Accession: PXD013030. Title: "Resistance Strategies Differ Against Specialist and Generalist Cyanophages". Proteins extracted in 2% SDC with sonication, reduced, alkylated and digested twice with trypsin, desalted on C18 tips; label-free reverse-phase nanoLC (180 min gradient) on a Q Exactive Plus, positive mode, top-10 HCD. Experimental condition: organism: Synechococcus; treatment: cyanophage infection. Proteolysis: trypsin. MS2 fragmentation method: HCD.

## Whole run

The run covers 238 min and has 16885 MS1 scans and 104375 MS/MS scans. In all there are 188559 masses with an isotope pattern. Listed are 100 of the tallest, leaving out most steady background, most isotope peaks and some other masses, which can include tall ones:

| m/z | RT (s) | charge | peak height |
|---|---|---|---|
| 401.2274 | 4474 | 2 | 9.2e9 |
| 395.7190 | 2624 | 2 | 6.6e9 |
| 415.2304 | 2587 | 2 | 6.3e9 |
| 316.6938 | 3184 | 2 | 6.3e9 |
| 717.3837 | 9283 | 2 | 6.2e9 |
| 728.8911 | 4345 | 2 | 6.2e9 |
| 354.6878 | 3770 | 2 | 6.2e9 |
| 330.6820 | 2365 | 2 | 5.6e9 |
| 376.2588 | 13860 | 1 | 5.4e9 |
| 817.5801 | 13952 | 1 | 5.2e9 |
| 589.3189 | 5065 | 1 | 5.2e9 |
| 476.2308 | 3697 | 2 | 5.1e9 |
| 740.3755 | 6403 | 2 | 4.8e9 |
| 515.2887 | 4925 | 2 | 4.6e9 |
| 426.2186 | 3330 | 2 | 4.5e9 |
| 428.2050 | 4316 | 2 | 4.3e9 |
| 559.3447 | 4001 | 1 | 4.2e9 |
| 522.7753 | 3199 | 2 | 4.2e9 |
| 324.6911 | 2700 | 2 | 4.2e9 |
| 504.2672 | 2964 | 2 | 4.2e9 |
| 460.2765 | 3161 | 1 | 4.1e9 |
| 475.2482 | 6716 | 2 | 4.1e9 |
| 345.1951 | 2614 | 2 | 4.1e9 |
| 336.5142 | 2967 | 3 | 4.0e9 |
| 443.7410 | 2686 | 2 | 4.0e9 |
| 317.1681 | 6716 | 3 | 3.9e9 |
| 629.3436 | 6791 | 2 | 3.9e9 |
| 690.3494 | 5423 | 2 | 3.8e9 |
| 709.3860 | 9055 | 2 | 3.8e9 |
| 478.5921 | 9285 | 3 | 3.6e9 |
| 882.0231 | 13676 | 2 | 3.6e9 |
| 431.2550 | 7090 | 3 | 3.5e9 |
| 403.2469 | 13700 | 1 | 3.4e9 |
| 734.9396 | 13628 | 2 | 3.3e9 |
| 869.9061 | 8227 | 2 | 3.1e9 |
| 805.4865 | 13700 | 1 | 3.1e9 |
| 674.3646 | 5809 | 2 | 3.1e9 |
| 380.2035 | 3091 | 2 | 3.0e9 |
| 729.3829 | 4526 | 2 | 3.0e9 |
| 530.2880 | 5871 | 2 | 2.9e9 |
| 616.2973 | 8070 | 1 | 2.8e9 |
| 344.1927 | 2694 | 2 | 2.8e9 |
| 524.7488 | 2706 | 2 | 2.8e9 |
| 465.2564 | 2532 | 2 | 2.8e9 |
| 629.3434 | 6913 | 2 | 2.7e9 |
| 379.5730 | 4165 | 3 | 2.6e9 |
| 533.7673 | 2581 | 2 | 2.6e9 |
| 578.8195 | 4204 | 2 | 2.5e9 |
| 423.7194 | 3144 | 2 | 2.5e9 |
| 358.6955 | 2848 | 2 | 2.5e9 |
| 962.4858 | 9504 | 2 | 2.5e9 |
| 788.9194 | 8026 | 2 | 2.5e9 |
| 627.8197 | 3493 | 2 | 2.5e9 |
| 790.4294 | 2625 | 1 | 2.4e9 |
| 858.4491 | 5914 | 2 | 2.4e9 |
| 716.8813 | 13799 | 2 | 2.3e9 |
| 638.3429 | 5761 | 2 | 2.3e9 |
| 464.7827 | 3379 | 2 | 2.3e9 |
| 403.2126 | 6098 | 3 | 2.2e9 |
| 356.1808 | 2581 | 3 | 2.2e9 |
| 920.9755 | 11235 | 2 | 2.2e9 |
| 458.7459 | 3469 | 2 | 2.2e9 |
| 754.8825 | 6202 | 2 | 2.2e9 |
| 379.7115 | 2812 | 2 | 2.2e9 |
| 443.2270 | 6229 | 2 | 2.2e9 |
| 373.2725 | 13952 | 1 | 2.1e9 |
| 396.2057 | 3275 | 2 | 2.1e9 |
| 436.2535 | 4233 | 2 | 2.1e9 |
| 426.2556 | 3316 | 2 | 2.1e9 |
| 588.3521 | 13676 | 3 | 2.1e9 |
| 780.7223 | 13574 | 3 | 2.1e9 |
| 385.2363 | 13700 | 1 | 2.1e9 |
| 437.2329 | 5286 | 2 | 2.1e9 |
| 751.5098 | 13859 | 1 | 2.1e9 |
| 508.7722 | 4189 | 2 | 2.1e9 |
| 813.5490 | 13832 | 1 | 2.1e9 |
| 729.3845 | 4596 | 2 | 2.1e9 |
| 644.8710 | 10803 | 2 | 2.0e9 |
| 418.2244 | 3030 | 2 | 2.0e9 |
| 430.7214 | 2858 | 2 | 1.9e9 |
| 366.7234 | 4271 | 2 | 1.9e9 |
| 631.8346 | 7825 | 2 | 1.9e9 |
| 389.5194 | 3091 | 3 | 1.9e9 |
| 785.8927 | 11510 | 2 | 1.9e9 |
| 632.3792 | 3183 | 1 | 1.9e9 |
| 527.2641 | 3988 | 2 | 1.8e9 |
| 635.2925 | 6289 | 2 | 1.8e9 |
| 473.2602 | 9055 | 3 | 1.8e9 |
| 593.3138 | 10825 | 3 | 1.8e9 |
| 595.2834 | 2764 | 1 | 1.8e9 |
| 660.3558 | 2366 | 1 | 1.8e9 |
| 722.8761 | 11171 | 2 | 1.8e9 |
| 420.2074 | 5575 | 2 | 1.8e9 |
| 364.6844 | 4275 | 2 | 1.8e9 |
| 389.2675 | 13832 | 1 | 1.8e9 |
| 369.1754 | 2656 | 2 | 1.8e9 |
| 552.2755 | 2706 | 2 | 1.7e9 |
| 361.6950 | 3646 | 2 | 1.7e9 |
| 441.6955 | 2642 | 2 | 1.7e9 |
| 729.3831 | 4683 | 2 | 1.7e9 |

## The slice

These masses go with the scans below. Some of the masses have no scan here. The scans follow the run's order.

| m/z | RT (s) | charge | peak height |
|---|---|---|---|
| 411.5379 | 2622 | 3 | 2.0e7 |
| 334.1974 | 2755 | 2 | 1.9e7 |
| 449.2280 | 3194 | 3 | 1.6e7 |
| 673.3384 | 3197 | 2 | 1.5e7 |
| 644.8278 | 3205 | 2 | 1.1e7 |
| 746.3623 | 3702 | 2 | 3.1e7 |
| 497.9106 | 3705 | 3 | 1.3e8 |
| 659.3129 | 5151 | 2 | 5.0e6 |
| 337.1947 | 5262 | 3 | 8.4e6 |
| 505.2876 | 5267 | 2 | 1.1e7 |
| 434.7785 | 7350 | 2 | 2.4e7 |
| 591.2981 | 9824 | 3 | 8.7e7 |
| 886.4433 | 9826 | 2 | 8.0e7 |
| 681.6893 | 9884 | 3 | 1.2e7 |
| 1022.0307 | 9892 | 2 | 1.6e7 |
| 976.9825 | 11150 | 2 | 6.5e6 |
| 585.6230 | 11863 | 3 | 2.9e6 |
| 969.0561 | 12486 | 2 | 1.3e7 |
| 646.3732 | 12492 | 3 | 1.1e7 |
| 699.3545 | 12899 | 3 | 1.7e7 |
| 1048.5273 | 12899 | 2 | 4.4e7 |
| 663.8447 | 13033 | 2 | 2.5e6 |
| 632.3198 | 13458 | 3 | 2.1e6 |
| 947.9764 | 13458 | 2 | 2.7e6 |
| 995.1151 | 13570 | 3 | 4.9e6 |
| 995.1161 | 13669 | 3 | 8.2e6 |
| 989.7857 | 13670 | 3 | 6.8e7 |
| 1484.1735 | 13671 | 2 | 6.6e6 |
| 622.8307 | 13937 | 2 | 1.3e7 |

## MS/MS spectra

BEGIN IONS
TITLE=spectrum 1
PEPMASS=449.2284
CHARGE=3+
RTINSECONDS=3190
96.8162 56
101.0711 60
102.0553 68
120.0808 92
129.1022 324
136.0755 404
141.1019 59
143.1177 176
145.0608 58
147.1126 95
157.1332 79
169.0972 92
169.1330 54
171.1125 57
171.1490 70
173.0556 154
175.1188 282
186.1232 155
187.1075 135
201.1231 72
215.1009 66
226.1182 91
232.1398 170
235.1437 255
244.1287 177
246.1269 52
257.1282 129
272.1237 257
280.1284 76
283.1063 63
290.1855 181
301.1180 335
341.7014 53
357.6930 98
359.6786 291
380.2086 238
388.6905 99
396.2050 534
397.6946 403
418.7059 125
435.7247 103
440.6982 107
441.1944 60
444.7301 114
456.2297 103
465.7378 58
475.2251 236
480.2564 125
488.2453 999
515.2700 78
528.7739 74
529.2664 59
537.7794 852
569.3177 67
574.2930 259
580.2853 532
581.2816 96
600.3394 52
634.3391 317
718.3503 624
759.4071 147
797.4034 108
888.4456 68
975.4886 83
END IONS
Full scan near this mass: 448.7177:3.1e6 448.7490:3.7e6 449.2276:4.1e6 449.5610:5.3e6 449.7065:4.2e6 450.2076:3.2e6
Matched peaks: y1 +R 175.1188, y2 +G 232.1398, y4 +NE 475.2251, y5 +V 574.2930, y6 +K[+57.0215] 759.4071, y6 2+ 380.2086, y7 +E 888.4456, y7 2+ 444.7301, y8 +S 975.4886, y8 2+ 488.2453, y9 2+ +V 537.7794, b2 +DG 173.0556, b3 +V 272.1237, y7-H2O 2+ 435.7247, y9-H2O 2+ 528.7739, y9-NH3 2+ 529.2664, a2 145.0608, a3 244.1287, immonium E 102.0553
Assignment: DGVVSEK[+57.0215]VNEGR
Conf.: 0.90
Other contenders: none in contention

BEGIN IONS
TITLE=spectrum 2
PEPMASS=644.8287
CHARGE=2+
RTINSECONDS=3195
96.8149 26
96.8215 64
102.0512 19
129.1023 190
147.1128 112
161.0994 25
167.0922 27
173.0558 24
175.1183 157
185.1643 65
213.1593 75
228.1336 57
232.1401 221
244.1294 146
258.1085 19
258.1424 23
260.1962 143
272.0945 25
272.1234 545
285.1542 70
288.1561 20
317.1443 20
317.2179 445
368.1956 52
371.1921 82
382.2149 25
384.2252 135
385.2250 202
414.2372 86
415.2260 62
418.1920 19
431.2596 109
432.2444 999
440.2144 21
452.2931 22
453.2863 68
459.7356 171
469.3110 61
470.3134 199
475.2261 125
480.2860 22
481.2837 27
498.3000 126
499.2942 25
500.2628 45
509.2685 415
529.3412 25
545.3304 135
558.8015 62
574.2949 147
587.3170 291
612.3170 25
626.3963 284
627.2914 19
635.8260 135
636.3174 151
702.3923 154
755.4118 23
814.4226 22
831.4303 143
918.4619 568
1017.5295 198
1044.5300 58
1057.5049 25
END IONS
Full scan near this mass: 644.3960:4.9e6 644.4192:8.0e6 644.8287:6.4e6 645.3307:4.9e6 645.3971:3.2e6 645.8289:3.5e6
Against scan 1, the neutral mass is about 57.02 Da lighter. Shared peaks include that scan's b2, b3, y1, y2, y4 and y5. Shifted by that mass, divided by the ion's charge: that scan's y6 to 702.3923, y7 to 831.4303, y8 to 918.4619, y8 2+ to 459.7356, y9 2+ to 509.2685.
Matched peaks: y1 +R 175.1183, y2 +G 232.1401, y4 +NE 475.2261, y5 +V 574.2949, y6 +K 702.3923, y7 +E 831.4303, y8 +S 918.4619, y8 2+ 459.7356, y9 +V 1017.5295, y9 2+ 509.2685, y10 2+ +V 558.8015, y11 2+ +G 587.3170, b2 +DG 173.0558, b3 +V 272.1234, b4 +V 371.1921, b8 814.4226, b10 +NE 1057.5049, y9-H2O 2+ 500.2628, b5-H2O 440.2144, a3 244.1294, prec-H2O 2+ 635.8260, prec-NH3 2+ 636.3174, int EK 258.1424
Assignment: DGVVSEKVNEGR
Conf.: 0.99
Other contenders: none in contention

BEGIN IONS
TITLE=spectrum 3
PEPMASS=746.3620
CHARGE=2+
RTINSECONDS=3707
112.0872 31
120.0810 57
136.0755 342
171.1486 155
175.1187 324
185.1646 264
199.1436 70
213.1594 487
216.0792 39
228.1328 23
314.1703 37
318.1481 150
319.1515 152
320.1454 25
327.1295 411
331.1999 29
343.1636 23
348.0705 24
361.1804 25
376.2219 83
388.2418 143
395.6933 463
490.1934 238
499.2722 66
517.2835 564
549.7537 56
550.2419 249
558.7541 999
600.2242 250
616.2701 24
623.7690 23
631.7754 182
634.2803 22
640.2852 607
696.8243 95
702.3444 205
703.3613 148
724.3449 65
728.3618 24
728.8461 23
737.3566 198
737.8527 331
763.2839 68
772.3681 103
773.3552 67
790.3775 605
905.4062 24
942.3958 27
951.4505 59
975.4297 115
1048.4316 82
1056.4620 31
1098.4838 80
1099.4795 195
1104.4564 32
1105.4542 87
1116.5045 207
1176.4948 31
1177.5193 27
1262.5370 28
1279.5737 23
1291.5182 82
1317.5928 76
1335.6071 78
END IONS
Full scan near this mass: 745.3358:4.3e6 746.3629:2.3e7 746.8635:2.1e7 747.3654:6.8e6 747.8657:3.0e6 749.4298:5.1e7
Matched peaks: y1 +R 175.1187, y3 +GR 388.2418, y4 +E 517.2835, y7 +GTD 790.3775, y7 2+ 395.6933, y8 +D 905.4062, y10 +PN 1116.5045, y10 2+ 558.7541, y11 +Y 1279.5737, y11 2+ 640.2852, y12 2+ +L 696.8243, b2 +VL 213.1594, b3 +Y 376.2219, b6 +PND 702.3444, b12 1317.5928, y4-H2O 499.2722, y7-H2O 772.3681, y7-NH3 773.3552, y10-H2O 1098.4838, y10-NH3 1099.4795, y10-H2O 2+ 549.7537, y10-NH3 2+ 550.2419, y11-NH3 1262.5370, y11-NH3 2+ 631.7754, a2 185.1646, prec-H2O 2+ 737.3566, prec-NH3 2+ 737.8527, int PND 327.1295, int YPND 490.1934, int PNDGTD 600.2242, immonium R-NH3 112.0872, immonium Y 136.0755
Assignment: VLYPNDGTDEGRR
Conf.: 0.99
Other contenders: none in contention

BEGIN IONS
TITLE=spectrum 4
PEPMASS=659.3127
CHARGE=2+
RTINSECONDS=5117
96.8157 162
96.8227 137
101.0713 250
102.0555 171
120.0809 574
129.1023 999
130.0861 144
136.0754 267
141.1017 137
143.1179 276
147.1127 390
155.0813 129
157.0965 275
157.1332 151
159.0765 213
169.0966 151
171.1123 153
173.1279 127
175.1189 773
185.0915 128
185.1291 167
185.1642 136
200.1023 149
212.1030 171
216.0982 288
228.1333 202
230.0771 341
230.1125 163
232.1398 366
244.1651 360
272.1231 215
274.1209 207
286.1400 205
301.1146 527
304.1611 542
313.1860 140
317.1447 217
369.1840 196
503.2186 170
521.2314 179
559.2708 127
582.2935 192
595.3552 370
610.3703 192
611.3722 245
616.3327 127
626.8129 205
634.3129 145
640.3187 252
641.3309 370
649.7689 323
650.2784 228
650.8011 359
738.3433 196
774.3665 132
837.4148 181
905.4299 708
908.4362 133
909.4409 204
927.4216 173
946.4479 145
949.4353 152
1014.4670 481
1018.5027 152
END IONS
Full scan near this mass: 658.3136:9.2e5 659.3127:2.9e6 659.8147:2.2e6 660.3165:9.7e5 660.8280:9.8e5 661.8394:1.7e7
Matched peaks: y1 +R 175.1189, y2 +E 304.1611, y8 949.4353, b3 +RPD 369.1840, b9 1014.4670, prec-NH3 2+ 650.8011, immonium E 102.0555
Assignment: RPDLGSLC[+57.0215]DER
Conf.: 0.85
Other contenders: none in contention

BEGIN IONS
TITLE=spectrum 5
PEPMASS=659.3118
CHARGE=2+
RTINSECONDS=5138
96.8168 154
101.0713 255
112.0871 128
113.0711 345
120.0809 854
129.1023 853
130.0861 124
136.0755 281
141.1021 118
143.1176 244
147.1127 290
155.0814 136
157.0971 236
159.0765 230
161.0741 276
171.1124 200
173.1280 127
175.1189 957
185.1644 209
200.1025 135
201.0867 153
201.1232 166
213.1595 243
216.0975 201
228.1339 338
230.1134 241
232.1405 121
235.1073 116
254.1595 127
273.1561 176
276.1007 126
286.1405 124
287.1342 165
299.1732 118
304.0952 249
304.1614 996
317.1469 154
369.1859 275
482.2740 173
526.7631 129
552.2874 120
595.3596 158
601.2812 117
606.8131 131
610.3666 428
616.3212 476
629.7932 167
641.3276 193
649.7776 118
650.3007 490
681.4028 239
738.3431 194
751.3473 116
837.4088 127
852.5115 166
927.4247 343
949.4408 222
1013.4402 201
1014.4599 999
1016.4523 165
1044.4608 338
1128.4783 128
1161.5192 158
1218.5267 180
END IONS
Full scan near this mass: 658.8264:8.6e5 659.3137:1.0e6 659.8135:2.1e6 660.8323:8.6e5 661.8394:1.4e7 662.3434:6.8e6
The same precursor as scan 4 and at about the same time. The peaks in common include that scan's b3, b9, y1, y2 and y8.
Matched peaks: y1 +R 175.1189, y2 +E 304.1614, y8 949.4408, y10 +PD 1161.5192, b2 +RP 254.1595, b3 +D 369.1859, b4 +L 482.2740, b9 1014.4599, y2-NH3 287.1342, prec-H2O 2+ 650.3007, int DLG 286.1405, immonium R-NH3 112.0871
Assignment: RPDLGSLC[+57.0215]DER
Conf.: 0.95
Other contenders: none in contention

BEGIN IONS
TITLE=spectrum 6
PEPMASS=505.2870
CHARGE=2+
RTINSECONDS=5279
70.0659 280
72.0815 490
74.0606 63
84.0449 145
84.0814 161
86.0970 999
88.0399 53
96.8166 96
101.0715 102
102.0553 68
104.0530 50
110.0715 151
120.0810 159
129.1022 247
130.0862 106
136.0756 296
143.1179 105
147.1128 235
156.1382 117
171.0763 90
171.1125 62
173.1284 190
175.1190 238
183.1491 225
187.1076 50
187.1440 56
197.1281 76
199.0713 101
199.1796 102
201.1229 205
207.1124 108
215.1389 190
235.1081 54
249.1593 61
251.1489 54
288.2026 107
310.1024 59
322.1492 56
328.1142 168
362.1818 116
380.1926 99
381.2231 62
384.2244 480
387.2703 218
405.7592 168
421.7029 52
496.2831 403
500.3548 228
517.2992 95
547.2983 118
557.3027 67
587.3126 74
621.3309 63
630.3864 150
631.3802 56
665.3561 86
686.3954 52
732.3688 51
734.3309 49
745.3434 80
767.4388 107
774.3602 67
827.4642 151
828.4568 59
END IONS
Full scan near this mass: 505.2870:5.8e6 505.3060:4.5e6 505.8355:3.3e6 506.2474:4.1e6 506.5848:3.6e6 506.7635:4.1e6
Matched peaks: y1 +K 147.1128, y4 +EQL 517.2992, y5 +L 630.3864, y6 +H 767.4388, y6 2+ 384.2244, b3 +EIH 380.1926, y1-H2O 129.1022, y1-NH3 130.0862, b3-H2O 362.1818, b6-H2O 732.3688, a1 102.0553, a2 215.1389, prec-H2O 2+ 496.2831, immonium E-H2O 84.0449, immonium K-NH3 84.0814, immonium L/I 86.0970, immonium Q 101.0715, immonium H 110.0715
Assignment: EIHLEQLK
Conf.: 0.98
Other contenders: none in contention

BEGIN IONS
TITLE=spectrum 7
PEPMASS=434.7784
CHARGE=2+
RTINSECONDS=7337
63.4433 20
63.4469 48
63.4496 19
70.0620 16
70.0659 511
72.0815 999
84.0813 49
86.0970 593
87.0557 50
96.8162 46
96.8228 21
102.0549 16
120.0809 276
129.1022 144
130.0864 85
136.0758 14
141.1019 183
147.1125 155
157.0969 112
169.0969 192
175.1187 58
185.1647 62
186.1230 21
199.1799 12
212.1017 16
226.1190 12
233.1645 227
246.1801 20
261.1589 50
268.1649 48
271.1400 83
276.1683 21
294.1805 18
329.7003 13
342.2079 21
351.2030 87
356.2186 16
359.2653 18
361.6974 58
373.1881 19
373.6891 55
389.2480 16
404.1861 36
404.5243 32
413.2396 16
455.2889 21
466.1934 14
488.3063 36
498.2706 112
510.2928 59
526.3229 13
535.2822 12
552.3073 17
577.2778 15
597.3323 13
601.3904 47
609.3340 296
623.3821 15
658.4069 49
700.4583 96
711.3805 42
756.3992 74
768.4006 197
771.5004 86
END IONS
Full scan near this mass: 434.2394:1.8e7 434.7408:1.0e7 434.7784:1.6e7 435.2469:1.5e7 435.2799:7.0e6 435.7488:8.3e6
Matched peaks: y1 +K 147.1125, y2 +V 246.1801, y3 +L 359.2653, y4 +E 488.3063, y5 +L 601.3904, y6 +V 700.4583, y7 +A 771.5004, b2 +PA 169.0969, b3 +V 268.1649, b5 +LE 510.2928, y1-H2O 129.1022, y1-NH3 130.0864, a2 141.1019, int LEL 356.2186, int AVLE 413.2396, int VLEL 455.2889, immonium P 70.0659, immonium V 72.0815, immonium K-NH3 84.0813, immonium L/I 86.0970, immonium E 102.0549
Assignment: PAVLELVK
Conf.: 0.99
Other contenders: none in contention

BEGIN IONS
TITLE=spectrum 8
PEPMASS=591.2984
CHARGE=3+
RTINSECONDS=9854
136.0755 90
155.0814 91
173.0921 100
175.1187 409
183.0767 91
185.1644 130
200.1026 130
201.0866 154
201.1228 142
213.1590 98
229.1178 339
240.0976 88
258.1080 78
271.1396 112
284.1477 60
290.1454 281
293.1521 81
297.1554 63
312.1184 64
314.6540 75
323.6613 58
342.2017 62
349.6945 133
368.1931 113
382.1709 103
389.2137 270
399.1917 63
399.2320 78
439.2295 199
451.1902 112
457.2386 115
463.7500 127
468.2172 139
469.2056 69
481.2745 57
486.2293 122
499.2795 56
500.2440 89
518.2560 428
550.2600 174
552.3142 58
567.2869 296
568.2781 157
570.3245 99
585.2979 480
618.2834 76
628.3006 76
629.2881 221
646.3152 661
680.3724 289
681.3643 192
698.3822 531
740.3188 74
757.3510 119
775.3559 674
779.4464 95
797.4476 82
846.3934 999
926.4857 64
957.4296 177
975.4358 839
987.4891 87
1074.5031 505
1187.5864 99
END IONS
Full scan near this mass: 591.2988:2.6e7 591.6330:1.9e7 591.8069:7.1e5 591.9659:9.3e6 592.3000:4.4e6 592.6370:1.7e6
Matched peaks: y1 +R 175.1187, y2 +D 290.1454, y3 +V 389.2137, y4 +E 518.2560, y5 +Q 646.3152, y5 2+ 323.6613, y6 +E 775.3559, y7 +A 846.3934, y8 +E 975.4358, y9 +V 1074.5031, y10 +I 1187.5864, b2 +QA 200.1026, b3 +A 271.1396, b5 +QS 486.2293, b6 +V 585.2979, b7 +I 698.3822, b8 +V 797.4476, b9 +E 926.4857, y4-H2O 500.2440, y5-H2O 628.3006, y5-NH3 629.2881, y5-H2O 2+ 314.6540, y6-H2O 757.3510, y8-H2O 957.4296, b2-NH3 183.0767, b4-NH3 382.1709, b5-H2O 468.2172, b5-NH3 469.2056, b6-H2O 567.2869, b7-H2O 680.3724, b8-H2O 779.4464, int EA-CO 173.0921, int VI-CO 185.1644, int EA 201.0866, int VE-CO 201.1228, int VI 213.1590, int VE 229.1178, int EQ-H2O 240.0976, int EQ 258.1080, int IVE 342.2017
Assignment: QAAQSVIVEAEQEVDR
Conf.: 0.99
Other contenders: none in contention

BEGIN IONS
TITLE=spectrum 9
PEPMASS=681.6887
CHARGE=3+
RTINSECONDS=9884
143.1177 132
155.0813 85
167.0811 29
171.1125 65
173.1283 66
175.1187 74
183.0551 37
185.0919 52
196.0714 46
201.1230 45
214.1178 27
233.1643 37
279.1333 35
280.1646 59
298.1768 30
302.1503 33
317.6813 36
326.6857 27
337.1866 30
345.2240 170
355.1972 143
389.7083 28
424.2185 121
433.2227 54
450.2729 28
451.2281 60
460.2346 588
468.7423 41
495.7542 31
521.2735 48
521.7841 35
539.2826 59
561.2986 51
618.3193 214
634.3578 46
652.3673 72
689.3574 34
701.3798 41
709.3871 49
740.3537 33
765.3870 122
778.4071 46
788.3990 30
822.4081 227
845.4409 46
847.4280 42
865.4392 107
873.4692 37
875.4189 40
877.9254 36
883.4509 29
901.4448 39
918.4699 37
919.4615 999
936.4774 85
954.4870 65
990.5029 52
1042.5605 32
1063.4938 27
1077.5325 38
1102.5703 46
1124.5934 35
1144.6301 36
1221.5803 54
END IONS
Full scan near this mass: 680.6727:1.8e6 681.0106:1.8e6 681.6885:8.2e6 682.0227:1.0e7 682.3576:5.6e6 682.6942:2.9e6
Matched peaks: y1 +R 175.1187, y3 +GI 345.2240, y5 +TD 561.2986, y6 +G 618.3193, y7 +F 765.3870, y8 +G 822.4081, y9 +P 919.4615, y9 2+ 460.2346, y10 +A 990.5029, y10 2+ 495.7542, y11 +S 1077.5325, y13 +GS 1221.5803, b2 +AV 171.1125, b4 +PS 355.1972, b8 709.3871, b13 1124.5934, y9-H2O 901.4448, y9-H2O 2+ 451.2281, b4-H2O 337.1866, b5-H2O 450.2729, a2 143.1177, int GP 155.0813, int PS-H2O 167.0811, int SI-CO 173.1283, int PS 185.0919, int SI 201.1230, int PSI-H2O 280.1646, int PSI 298.1768, int PGF 302.1503, int PSIGPS 539.2826
Assignment: AVPSIGPSLGSSAPGFGTDGIR
Conf.: 0.99
Other contenders: none in contention

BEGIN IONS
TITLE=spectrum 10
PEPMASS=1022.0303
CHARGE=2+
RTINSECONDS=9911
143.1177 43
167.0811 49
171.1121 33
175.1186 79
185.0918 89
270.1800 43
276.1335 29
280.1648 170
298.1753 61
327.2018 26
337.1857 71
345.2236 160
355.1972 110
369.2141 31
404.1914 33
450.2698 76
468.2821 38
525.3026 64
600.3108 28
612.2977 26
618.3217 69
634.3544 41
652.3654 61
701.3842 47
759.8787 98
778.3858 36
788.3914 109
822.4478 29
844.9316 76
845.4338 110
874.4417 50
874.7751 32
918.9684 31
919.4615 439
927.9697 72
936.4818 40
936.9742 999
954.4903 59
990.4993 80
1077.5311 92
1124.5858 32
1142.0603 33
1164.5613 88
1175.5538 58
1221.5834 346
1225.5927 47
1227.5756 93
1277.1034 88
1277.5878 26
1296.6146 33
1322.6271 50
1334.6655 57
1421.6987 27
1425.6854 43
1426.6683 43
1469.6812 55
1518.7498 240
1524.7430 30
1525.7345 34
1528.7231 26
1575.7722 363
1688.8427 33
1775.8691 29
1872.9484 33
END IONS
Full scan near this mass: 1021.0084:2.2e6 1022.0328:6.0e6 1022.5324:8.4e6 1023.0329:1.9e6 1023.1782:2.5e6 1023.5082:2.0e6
The same neutral mass as scan 9, at another charge and at about the same time. Shared peaks include that scan's b13, y1, y3, y6, y9, y10, y11 and y13.
Matched peaks: y1 +R 175.1186, y3 +GI 345.2236, y6 +GTD 618.3217, y9 +PGF 919.4615, y10 +A 990.4993, y11 +S 1077.5311, y12 +S 1164.5613, y13 +G 1221.5834, y14 +L 1334.6655, y15 +S 1421.6987, y16 +P 1518.7498, y16 2+ 759.8787, y17 +G 1575.7722, y17 2+ 788.3914, y18 +I 1688.8427, y18 2+ 844.9316, y20 +PS 1872.9484, y20 2+ 936.9742, b2 +AV 171.1121, b4 +PS 355.1972, b5 +I 468.2821, b6 +G 525.3026, b13 1124.5858, y6-H2O 600.3108, y20-H2O 2+ 927.9697, b4-H2O 337.1857, b5-H2O 450.2698, a2 143.1177, a4 327.2018, int PS-H2O 167.0811, int PS 185.0918, int PSI-H2O 280.1648, int PSI 298.1753, y18 2+ isotope 845.4338
Assignment: AVPSIGPSLGSSAPGFGTDGIR
Conf.: 0.99
Other contenders: none in contention

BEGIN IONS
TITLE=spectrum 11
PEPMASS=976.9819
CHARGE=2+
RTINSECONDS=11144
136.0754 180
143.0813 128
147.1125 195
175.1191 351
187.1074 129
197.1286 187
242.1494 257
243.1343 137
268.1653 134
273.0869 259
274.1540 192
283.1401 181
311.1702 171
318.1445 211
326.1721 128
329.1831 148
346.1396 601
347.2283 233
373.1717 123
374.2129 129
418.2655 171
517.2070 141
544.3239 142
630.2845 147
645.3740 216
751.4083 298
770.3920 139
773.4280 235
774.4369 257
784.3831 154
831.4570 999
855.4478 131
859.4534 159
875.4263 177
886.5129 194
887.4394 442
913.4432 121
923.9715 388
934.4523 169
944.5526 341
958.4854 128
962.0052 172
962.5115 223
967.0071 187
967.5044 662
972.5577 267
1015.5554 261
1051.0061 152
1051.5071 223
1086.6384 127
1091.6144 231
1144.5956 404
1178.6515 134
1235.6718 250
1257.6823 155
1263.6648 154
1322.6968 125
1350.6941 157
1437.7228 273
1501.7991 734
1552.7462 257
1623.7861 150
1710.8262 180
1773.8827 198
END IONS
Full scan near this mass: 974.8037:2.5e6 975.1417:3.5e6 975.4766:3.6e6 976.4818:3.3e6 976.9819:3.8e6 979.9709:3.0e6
Matched peaks: y1 +R 175.1191, y3 +QA 374.2129, y5 +GI 544.3239, y6 +T 645.3740, y7 +Q 773.4280, y8 +L 886.5129, y9 +E 1015.5554, y10 +E 1144.5956, y11 +L 1257.6823, y13 +PF 1501.7991, y13 2+ 751.4083
Assignment: [+42.0106]-M[+15.9949]FDPFLEELQTGIQAR
Conf.: 0.90
Other contenders: none in contention

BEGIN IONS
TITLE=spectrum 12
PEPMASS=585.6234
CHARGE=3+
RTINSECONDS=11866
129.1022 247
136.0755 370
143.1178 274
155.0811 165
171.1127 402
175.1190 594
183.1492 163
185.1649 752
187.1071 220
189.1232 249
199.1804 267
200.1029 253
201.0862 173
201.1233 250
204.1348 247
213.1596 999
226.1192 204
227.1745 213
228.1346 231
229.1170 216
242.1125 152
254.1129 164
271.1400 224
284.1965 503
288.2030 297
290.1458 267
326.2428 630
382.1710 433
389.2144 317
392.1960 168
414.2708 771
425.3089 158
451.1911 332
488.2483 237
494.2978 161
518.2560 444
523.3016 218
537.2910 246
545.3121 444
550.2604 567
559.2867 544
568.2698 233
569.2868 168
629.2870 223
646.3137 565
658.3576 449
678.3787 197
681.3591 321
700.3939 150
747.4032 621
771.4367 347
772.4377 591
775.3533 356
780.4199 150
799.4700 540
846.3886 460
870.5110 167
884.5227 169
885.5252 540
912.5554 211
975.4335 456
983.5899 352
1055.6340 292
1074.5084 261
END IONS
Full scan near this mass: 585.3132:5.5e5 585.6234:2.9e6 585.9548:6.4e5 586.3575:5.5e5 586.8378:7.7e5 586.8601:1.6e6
Compared with scan 8, this peptide measures about 17.03 Da lighter. Shared peaks include that scan's y2, y3, y4, y5, y6, y7, y8 and y9. Moved by the same mass: scan 8's b3 to 254.1129, b6 to 568.2698, b7 to 681.3591, b8 to 780.4199.
Matched peaks: y1 +R 175.1190, y2 +D 290.1458, y3 +V 389.2144, y4 +E 518.2560, y5 +Q 646.3137, y6 +E 775.3533, y7 +A 846.3886, y8 +E 975.4335, y9 +V 1074.5084, b3 +[-17.0265]-QAA 254.1129, b4 +Q 382.1710, b6 +SV 568.2698, b7 +I 681.3591, b8 +V 780.4199, y5-NH3 629.2870, b5-H2O 451.1911, b6-H2O 550.2604, a2 155.0811, a3 226.1192, int AAQ 271.1400
Assignment: [-17.0265]-QAAQSVIVEAEQEVDR
Conf.: 0.99
Other contenders: none in contention

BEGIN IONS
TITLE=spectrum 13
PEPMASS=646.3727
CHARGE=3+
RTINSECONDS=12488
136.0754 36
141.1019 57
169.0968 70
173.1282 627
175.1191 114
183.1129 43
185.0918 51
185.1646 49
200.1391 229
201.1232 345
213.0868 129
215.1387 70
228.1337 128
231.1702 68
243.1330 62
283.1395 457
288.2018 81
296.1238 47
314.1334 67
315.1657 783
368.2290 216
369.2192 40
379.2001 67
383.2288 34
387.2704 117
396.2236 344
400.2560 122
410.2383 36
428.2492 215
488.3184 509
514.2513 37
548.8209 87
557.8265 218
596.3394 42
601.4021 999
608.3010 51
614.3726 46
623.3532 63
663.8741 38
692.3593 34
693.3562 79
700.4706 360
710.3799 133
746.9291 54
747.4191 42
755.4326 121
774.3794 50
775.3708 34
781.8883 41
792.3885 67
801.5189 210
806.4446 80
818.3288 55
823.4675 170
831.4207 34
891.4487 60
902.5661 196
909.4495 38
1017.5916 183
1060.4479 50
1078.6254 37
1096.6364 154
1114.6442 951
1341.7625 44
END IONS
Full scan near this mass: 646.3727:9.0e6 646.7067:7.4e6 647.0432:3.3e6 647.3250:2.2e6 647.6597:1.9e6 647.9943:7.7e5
Matched peaks: y1 +R 175.1191, y2 +L 288.2018, y3 +V 387.2704, y4 +T 488.3184, y5 +I 601.4021, y6 +V 700.4706, y7 +T 801.5189, y8 +T 902.5661, y9 +D 1017.5916, y10 +P 1114.6442, y10 2+ 557.8265, y11 2+ +L 614.3726, y12 +N 1341.7625, y14 2+ +PA 755.4326, b2 +SI 201.1232, b3 +N 315.1657, b4 +L 428.2492, b6 +PA 596.3394, b7 +N 710.3799, b8 +L 823.4675, y10-H2O 1096.6364, y10-H2O 2+ 548.8209, b2-H2O 183.1129, b4-H2O 410.2383, b7-NH3 693.3562, b8-NH3 806.4446, a2 173.1282, a4 400.2560, int PA-CO 141.1019, int PA 169.0968, int PD-CO 185.0918, int IN-CO 200.1391, int PD 213.0868, int IT 215.1387, int IN 228.1337, int PAN 283.1395, int PDT-H2O 296.1238, int PDT 314.1334, int NLPA 396.2236, int PDTTV 514.2513, int PANLPD 608.3010
Assignment: SINLPANLPDTTVITVLR
Conf.: 0.99
Other contenders: none in contention

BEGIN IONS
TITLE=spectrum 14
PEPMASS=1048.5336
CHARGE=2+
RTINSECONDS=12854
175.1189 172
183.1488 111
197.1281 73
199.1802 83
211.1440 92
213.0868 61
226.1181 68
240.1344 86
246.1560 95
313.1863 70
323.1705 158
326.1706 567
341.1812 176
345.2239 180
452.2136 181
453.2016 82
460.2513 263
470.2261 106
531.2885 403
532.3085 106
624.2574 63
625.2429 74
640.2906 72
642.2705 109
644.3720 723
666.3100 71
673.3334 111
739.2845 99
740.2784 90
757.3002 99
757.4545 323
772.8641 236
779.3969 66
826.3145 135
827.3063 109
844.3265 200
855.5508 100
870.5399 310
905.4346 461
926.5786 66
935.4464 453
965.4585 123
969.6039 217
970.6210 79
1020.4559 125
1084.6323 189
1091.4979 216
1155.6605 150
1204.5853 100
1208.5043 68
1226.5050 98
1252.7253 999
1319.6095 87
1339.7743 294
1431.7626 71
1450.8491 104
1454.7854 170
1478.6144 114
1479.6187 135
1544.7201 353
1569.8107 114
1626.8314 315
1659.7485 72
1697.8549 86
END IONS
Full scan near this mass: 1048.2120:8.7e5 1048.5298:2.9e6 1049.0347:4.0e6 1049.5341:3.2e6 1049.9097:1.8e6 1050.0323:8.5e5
Matched peaks: y1 +R 175.1189, y7 905.4346, y8 +D 1020.4559, y9 +A 1091.4979, y10 +I 1204.5853, y11 +D 1319.6095, y13 +PQ 1544.7201, y13 2+ 772.8641, y14 +D 1659.7485, y16 2+ +PL 935.4464, a2 199.1802, int PLD 326.1706, int PQDIAD 640.2906, int PLDPQD 666.3100
Assignment: LLPLDPQDIADPEDEIFR
Conf.: 0.99
Other contenders: none in contention

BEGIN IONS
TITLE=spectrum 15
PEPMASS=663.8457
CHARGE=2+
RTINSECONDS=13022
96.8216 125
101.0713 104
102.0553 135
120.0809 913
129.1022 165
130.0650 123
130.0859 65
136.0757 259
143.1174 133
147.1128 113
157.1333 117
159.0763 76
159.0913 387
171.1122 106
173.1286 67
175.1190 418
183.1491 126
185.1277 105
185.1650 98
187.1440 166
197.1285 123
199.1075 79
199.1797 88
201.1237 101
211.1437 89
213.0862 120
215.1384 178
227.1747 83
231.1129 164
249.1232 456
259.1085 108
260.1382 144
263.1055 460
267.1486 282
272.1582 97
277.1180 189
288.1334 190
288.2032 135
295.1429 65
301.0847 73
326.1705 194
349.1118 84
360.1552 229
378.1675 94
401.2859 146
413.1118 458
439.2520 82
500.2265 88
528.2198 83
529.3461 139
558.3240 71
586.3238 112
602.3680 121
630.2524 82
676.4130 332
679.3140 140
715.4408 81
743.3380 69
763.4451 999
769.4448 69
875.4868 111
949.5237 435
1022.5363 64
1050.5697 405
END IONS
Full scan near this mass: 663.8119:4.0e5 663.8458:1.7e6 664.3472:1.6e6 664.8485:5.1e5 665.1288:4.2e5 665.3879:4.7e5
Matched peaks: y1 +R 175.1190, y2 +L 288.2032, y3 +L 401.2859, y4 +Q 529.3461, y5 +F 676.4130, y6 +S 763.4451, y7 +W 949.5237, y8 +T 1050.5697, b2 +EF 277.1180, b3 +T 378.1675, b2-H2O 259.1085, b3-H2O 360.1552, a1 102.0553, a2 249.1232, int LL-CO 199.1797, int LL 227.1747, int TW-CO 260.1382, int TW 288.1334, immonium Q 101.0713, immonium F 120.0809, immonium W 159.0913
Assignment: EFTWSFQLLR
Conf.: 0.99
Other contenders: none in contention

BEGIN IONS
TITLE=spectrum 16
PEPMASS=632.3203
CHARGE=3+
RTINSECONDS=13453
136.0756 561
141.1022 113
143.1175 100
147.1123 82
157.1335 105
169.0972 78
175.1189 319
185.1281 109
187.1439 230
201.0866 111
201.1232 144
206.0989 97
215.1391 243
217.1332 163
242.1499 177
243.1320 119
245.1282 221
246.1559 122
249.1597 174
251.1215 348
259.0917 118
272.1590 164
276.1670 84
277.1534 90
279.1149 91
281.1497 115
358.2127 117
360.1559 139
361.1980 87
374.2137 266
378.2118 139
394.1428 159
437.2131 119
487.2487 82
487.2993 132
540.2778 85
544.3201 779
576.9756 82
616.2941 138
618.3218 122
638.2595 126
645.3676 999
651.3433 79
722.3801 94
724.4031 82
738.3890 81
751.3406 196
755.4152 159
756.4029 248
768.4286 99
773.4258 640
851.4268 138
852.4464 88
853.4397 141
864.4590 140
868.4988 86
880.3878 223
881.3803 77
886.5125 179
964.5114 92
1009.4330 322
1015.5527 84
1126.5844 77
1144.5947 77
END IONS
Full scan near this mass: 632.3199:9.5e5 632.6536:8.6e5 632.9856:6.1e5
Compared with scan 11, the neutral mass is about 58.01 Da lighter. Recurring here: that scan's y1, y3, y5, y6, y7, y8, y9 and y10.
Matched peaks: y1 +R 175.1189, y2 +A 246.1559, y3 +Q 374.2137, y4 +I 487.2993, y5 +G 544.3201, y6 +T 645.3676, y7 +Q 773.4258, y8 +L 886.5125, y9 +E 1015.5527, y10 +E 1144.5947, b2 +MF 279.1149, b3 +D 394.1428, b5 +PF 638.2595, b6 +L 751.3406, b7 +E 880.3878, b8 +E 1009.4330, y7-H2O 755.4152, y7-NH3 756.4029, y7-H2O 2+ 378.2118, y8-H2O 868.4988, y10-H2O 1126.5844, a2 251.1215, int LE-CO 215.1391, int PF-CO 217.1332, int LQ 242.1499, int LE 243.1320, int PF 245.1282, int EE 259.0917, int TGI 272.1590, int PFL 358.2127, int FDP 360.1559, int PFLEE 616.2941
Assignment: MFDPFLEELQTGIQAR
Conf.: 0.90
Other contenders: none in contention

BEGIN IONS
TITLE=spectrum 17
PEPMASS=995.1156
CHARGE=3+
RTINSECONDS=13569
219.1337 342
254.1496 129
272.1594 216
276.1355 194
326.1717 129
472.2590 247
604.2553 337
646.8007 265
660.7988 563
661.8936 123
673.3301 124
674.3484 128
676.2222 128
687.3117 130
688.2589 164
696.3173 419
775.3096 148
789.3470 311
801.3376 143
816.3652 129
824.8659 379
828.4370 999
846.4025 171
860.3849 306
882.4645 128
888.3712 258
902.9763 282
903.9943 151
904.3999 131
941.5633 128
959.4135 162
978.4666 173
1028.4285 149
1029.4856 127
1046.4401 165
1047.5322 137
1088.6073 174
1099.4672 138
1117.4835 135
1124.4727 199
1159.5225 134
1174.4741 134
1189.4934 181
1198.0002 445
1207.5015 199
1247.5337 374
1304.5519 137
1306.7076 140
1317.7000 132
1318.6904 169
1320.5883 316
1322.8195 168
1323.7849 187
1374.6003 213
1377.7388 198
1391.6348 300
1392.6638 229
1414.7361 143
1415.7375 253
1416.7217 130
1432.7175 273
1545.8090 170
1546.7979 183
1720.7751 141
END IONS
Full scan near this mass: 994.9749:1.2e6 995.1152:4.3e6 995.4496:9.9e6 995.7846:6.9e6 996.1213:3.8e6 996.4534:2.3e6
Matched peaks: y2 +IS 219.1337, b2 +KM[+15.9949] 276.1355, b4 +PV 472.2590, b6 +TT 674.3484, b8 +GD 846.4025, b11 +C[+57.0215]SN 1207.5015, b11 2+ 604.2553, b12 +I 1320.5883, b12 2+ 660.7988, b13 +A 1391.6348, b13 2+ 696.3173, b15 2+ +GE 789.3470, b16 2+ +A 824.8659, b17 2+ +A 860.3849, b22 2+ 1198.0002, b23 2+ +V 1247.5337, y3-H2O 272.1594, y10-H2O 1159.5225, b11-H2O 1189.4934, b13-NH3 1374.6003, b13-H2O 2+ 687.3117, b16-NH3 2+ 816.3652
Assignment: KM[+15.9949]PVTTGDC[+57.0215]SNIAGEAASYFDM[+31.9898]VISAIS
Conf.: 0.35
Other contenders: none in contention

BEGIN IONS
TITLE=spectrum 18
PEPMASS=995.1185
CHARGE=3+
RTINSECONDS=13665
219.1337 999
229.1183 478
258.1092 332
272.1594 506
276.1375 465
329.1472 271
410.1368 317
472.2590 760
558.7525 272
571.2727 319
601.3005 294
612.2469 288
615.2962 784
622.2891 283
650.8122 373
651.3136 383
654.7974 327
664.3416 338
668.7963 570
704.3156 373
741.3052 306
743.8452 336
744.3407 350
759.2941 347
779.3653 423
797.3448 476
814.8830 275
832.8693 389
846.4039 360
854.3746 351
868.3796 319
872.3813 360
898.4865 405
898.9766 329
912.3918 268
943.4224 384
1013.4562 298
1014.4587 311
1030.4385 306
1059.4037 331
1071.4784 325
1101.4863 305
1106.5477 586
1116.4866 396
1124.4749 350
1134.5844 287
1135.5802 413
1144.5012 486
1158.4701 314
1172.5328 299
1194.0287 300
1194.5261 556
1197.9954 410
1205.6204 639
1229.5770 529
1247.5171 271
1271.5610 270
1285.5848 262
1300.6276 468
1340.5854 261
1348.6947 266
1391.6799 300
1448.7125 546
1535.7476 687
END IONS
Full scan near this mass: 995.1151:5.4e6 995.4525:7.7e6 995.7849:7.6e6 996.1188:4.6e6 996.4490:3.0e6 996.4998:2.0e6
Matched peaks: y2 +IS 219.1337, b11 2+ 612.2469, b12 2+ +I 668.7963, b13 2+ +A 704.3156, b15 2+ +GE 797.3448, b16 2+ +A 832.8693, b17 2+ +A 868.3796, b21 2+ 1124.4749, b22 2+ +M[+15.9949] 1197.9954, b23 2+ +V 1247.5171, y3-H2O 272.1594
Assignment: KM[+31.9898]PVTTGDC[+57.0215]SNIAGEAASYFDM[+15.9949]VISAIS
Conf.: 0.35
Other contenders: none in contention

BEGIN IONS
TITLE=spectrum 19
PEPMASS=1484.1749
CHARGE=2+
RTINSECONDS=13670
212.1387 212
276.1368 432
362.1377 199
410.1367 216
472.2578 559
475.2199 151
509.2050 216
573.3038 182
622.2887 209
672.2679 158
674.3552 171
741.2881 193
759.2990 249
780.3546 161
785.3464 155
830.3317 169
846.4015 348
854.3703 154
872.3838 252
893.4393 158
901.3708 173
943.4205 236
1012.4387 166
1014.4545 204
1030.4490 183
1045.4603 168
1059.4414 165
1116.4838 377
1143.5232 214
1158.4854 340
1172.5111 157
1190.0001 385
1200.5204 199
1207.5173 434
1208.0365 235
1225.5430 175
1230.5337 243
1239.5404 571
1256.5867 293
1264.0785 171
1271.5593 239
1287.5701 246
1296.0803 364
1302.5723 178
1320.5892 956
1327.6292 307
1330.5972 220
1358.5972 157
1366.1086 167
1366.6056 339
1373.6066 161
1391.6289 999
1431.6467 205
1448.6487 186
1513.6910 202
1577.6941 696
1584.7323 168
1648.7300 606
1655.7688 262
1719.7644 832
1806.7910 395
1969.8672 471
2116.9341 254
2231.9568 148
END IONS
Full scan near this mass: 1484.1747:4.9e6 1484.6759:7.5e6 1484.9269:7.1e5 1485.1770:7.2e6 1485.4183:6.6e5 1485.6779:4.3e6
Matched peaks: b2 +KM[+15.9949] 276.1368, b4 +PV 472.2578, b5 +T 573.3038, b6 +T 674.3552, b8 +GD 846.4015, b11 +C[+57.0215]SN 1207.5173, b12 +I 1320.5892, b13 +A 1391.6289, b14 +G 1448.6487, b15 +E 1577.6941, b16 +A 1648.7300, b17 +A 1719.7644, b18 +S 1806.7910, b19 +Y 1969.8672, b20 +F 2116.9341, b21 +D 2231.9568, b21 2+ 1116.4838, b22 2+ +M[+15.9949] 1190.0001, b23 2+ +V 1239.5404, b24 2+ +I 1296.0803, b27 2+ +SAI 1431.6467, b2-CH4SO 212.1387, b12-CH4SO 1256.5867, b12-H2O 1302.5723, b13-CH4SO 1327.6292, b13-H2O 1373.6066, b15-CH4SO 1513.6910, b15-H2O 2+ 780.3546, b16-CH4SO 1584.7323, b17-CH4SO 1655.7688, b23-H2O 2+ 1230.5337, b24-NH3 2+ 1287.5701, b25-H2O 2+ 1330.5972, b26-H2O 2+ 1366.1086, b26-NH3 2+ 1366.6056, int DM[+15.9949]V 362.1377, int FDM[+15.9949] 410.1367, int DM[+15.9949]VI 475.2199, int FDM[+15.9949]V 509.2050
Assignment: KM[+15.9949]PVTTGDC[+57.0215]SNIAGEAASYFDM[+15.9949]VISAIS
Conf.: 0.99
Other contenders: none in contention

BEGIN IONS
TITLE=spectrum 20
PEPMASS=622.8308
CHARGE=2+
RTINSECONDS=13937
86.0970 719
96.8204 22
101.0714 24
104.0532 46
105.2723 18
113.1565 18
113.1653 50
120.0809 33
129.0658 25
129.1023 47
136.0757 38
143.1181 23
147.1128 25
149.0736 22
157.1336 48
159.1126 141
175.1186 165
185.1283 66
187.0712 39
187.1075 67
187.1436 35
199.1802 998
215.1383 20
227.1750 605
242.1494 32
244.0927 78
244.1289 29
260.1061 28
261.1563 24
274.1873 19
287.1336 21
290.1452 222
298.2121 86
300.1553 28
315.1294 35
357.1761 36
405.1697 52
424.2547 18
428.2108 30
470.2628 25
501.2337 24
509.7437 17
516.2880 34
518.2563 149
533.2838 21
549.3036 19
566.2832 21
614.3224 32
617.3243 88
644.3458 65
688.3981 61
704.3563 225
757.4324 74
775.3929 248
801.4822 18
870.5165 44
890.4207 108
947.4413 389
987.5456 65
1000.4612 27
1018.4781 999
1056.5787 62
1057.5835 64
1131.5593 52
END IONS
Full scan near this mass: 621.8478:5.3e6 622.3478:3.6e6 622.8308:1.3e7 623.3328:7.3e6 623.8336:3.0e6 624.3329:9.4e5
Matched peaks: y1 +R 175.1186, y2 +D 290.1452, y3 +D 405.1697, y4 +L 518.2563, y5 +V 617.3243, y6 +S 704.3563, y7 +A 775.3929, y8 +D 890.4207, y9 +G 947.4413, y10 +A 1018.4781, y10 2+ 509.7437, y11 +L 1131.5593, y11 2+ 566.2832, b2 +LL 227.1750, b3 +A 298.2121, b5 +GD 470.2628, y4-NH3 501.2337, y10-H2O 1000.4612, a2 199.1802, int AG-CO 101.0714, int AG 129.0658, int LA-CO 157.1336, int SV-CO 159.1126, int LA 185.1283, int DA 187.0712, int SV 187.1075, int LAG 242.1494, int AGD 244.0927, int AGDA 315.1294, int LAGD 357.1761, immonium L/I 86.0970
Assignment: LLAGDASVLDDR
Conf.: 0.99
Other contenders: none in contention

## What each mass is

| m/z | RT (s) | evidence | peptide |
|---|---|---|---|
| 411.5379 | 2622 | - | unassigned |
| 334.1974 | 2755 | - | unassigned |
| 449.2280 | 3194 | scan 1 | DGVVSEK[+57.0215]VNEGR |
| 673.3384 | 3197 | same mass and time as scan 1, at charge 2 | DGVVSEK[+57.0215]VNEGR |
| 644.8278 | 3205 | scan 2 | DGVVSEKVNEGR |
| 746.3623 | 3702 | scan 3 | VLYPNDGTDEGRR |
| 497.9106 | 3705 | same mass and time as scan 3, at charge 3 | VLYPNDGTDEGRR |
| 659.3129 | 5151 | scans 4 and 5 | RPDLGSLC[+57.0215]DER |
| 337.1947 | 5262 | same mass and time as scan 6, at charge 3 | EIHLEQLK |
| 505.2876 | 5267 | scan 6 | EIHLEQLK |
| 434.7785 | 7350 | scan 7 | PAVLELVK |
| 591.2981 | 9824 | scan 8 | QAAQSVIVEAEQEVDR |
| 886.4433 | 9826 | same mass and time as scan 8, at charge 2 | QAAQSVIVEAEQEVDR |
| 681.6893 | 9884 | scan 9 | AVPSIGPSLGSSAPGFGTDGIR |
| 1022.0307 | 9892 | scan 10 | AVPSIGPSLGSSAPGFGTDGIR |
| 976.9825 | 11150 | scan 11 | [+42.0106]-M[+15.9949]FDPFLEELQTGIQAR |
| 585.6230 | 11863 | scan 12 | [-17.0265]-QAAQSVIVEAEQEVDR |
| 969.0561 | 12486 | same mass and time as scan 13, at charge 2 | SINLPANLPDTTVITVLR |
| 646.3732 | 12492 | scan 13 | SINLPANLPDTTVITVLR |
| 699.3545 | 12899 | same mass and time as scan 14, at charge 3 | LLPLDPQDIADPEDEIFR |
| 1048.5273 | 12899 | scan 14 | LLPLDPQDIADPEDEIFR |
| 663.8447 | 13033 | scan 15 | EFTWSFQLLR |
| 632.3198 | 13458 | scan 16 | MFDPFLEELQTGIQAR |
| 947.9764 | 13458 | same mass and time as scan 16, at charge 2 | MFDPFLEELQTGIQAR |
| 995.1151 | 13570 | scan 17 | KM[+15.9949]PVTTGDC[+57.0215]SNIAGEAASYFDM[+31.9898]VISAIS (only a guess) |
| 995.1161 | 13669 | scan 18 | KM[+31.9898]PVTTGDC[+57.0215]SNIAGEAASYFDM[+15.9949]VISAIS (only a guess) |
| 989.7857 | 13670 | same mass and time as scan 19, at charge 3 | KM[+15.9949]PVTTGDC[+57.0215]SNIAGEAASYFDM[+15.9949]VISAIS |
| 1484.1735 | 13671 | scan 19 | KM[+15.9949]PVTTGDC[+57.0215]SNIAGEAASYFDM[+15.9949]VISAIS |
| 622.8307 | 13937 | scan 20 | LLAGDASVLDDR |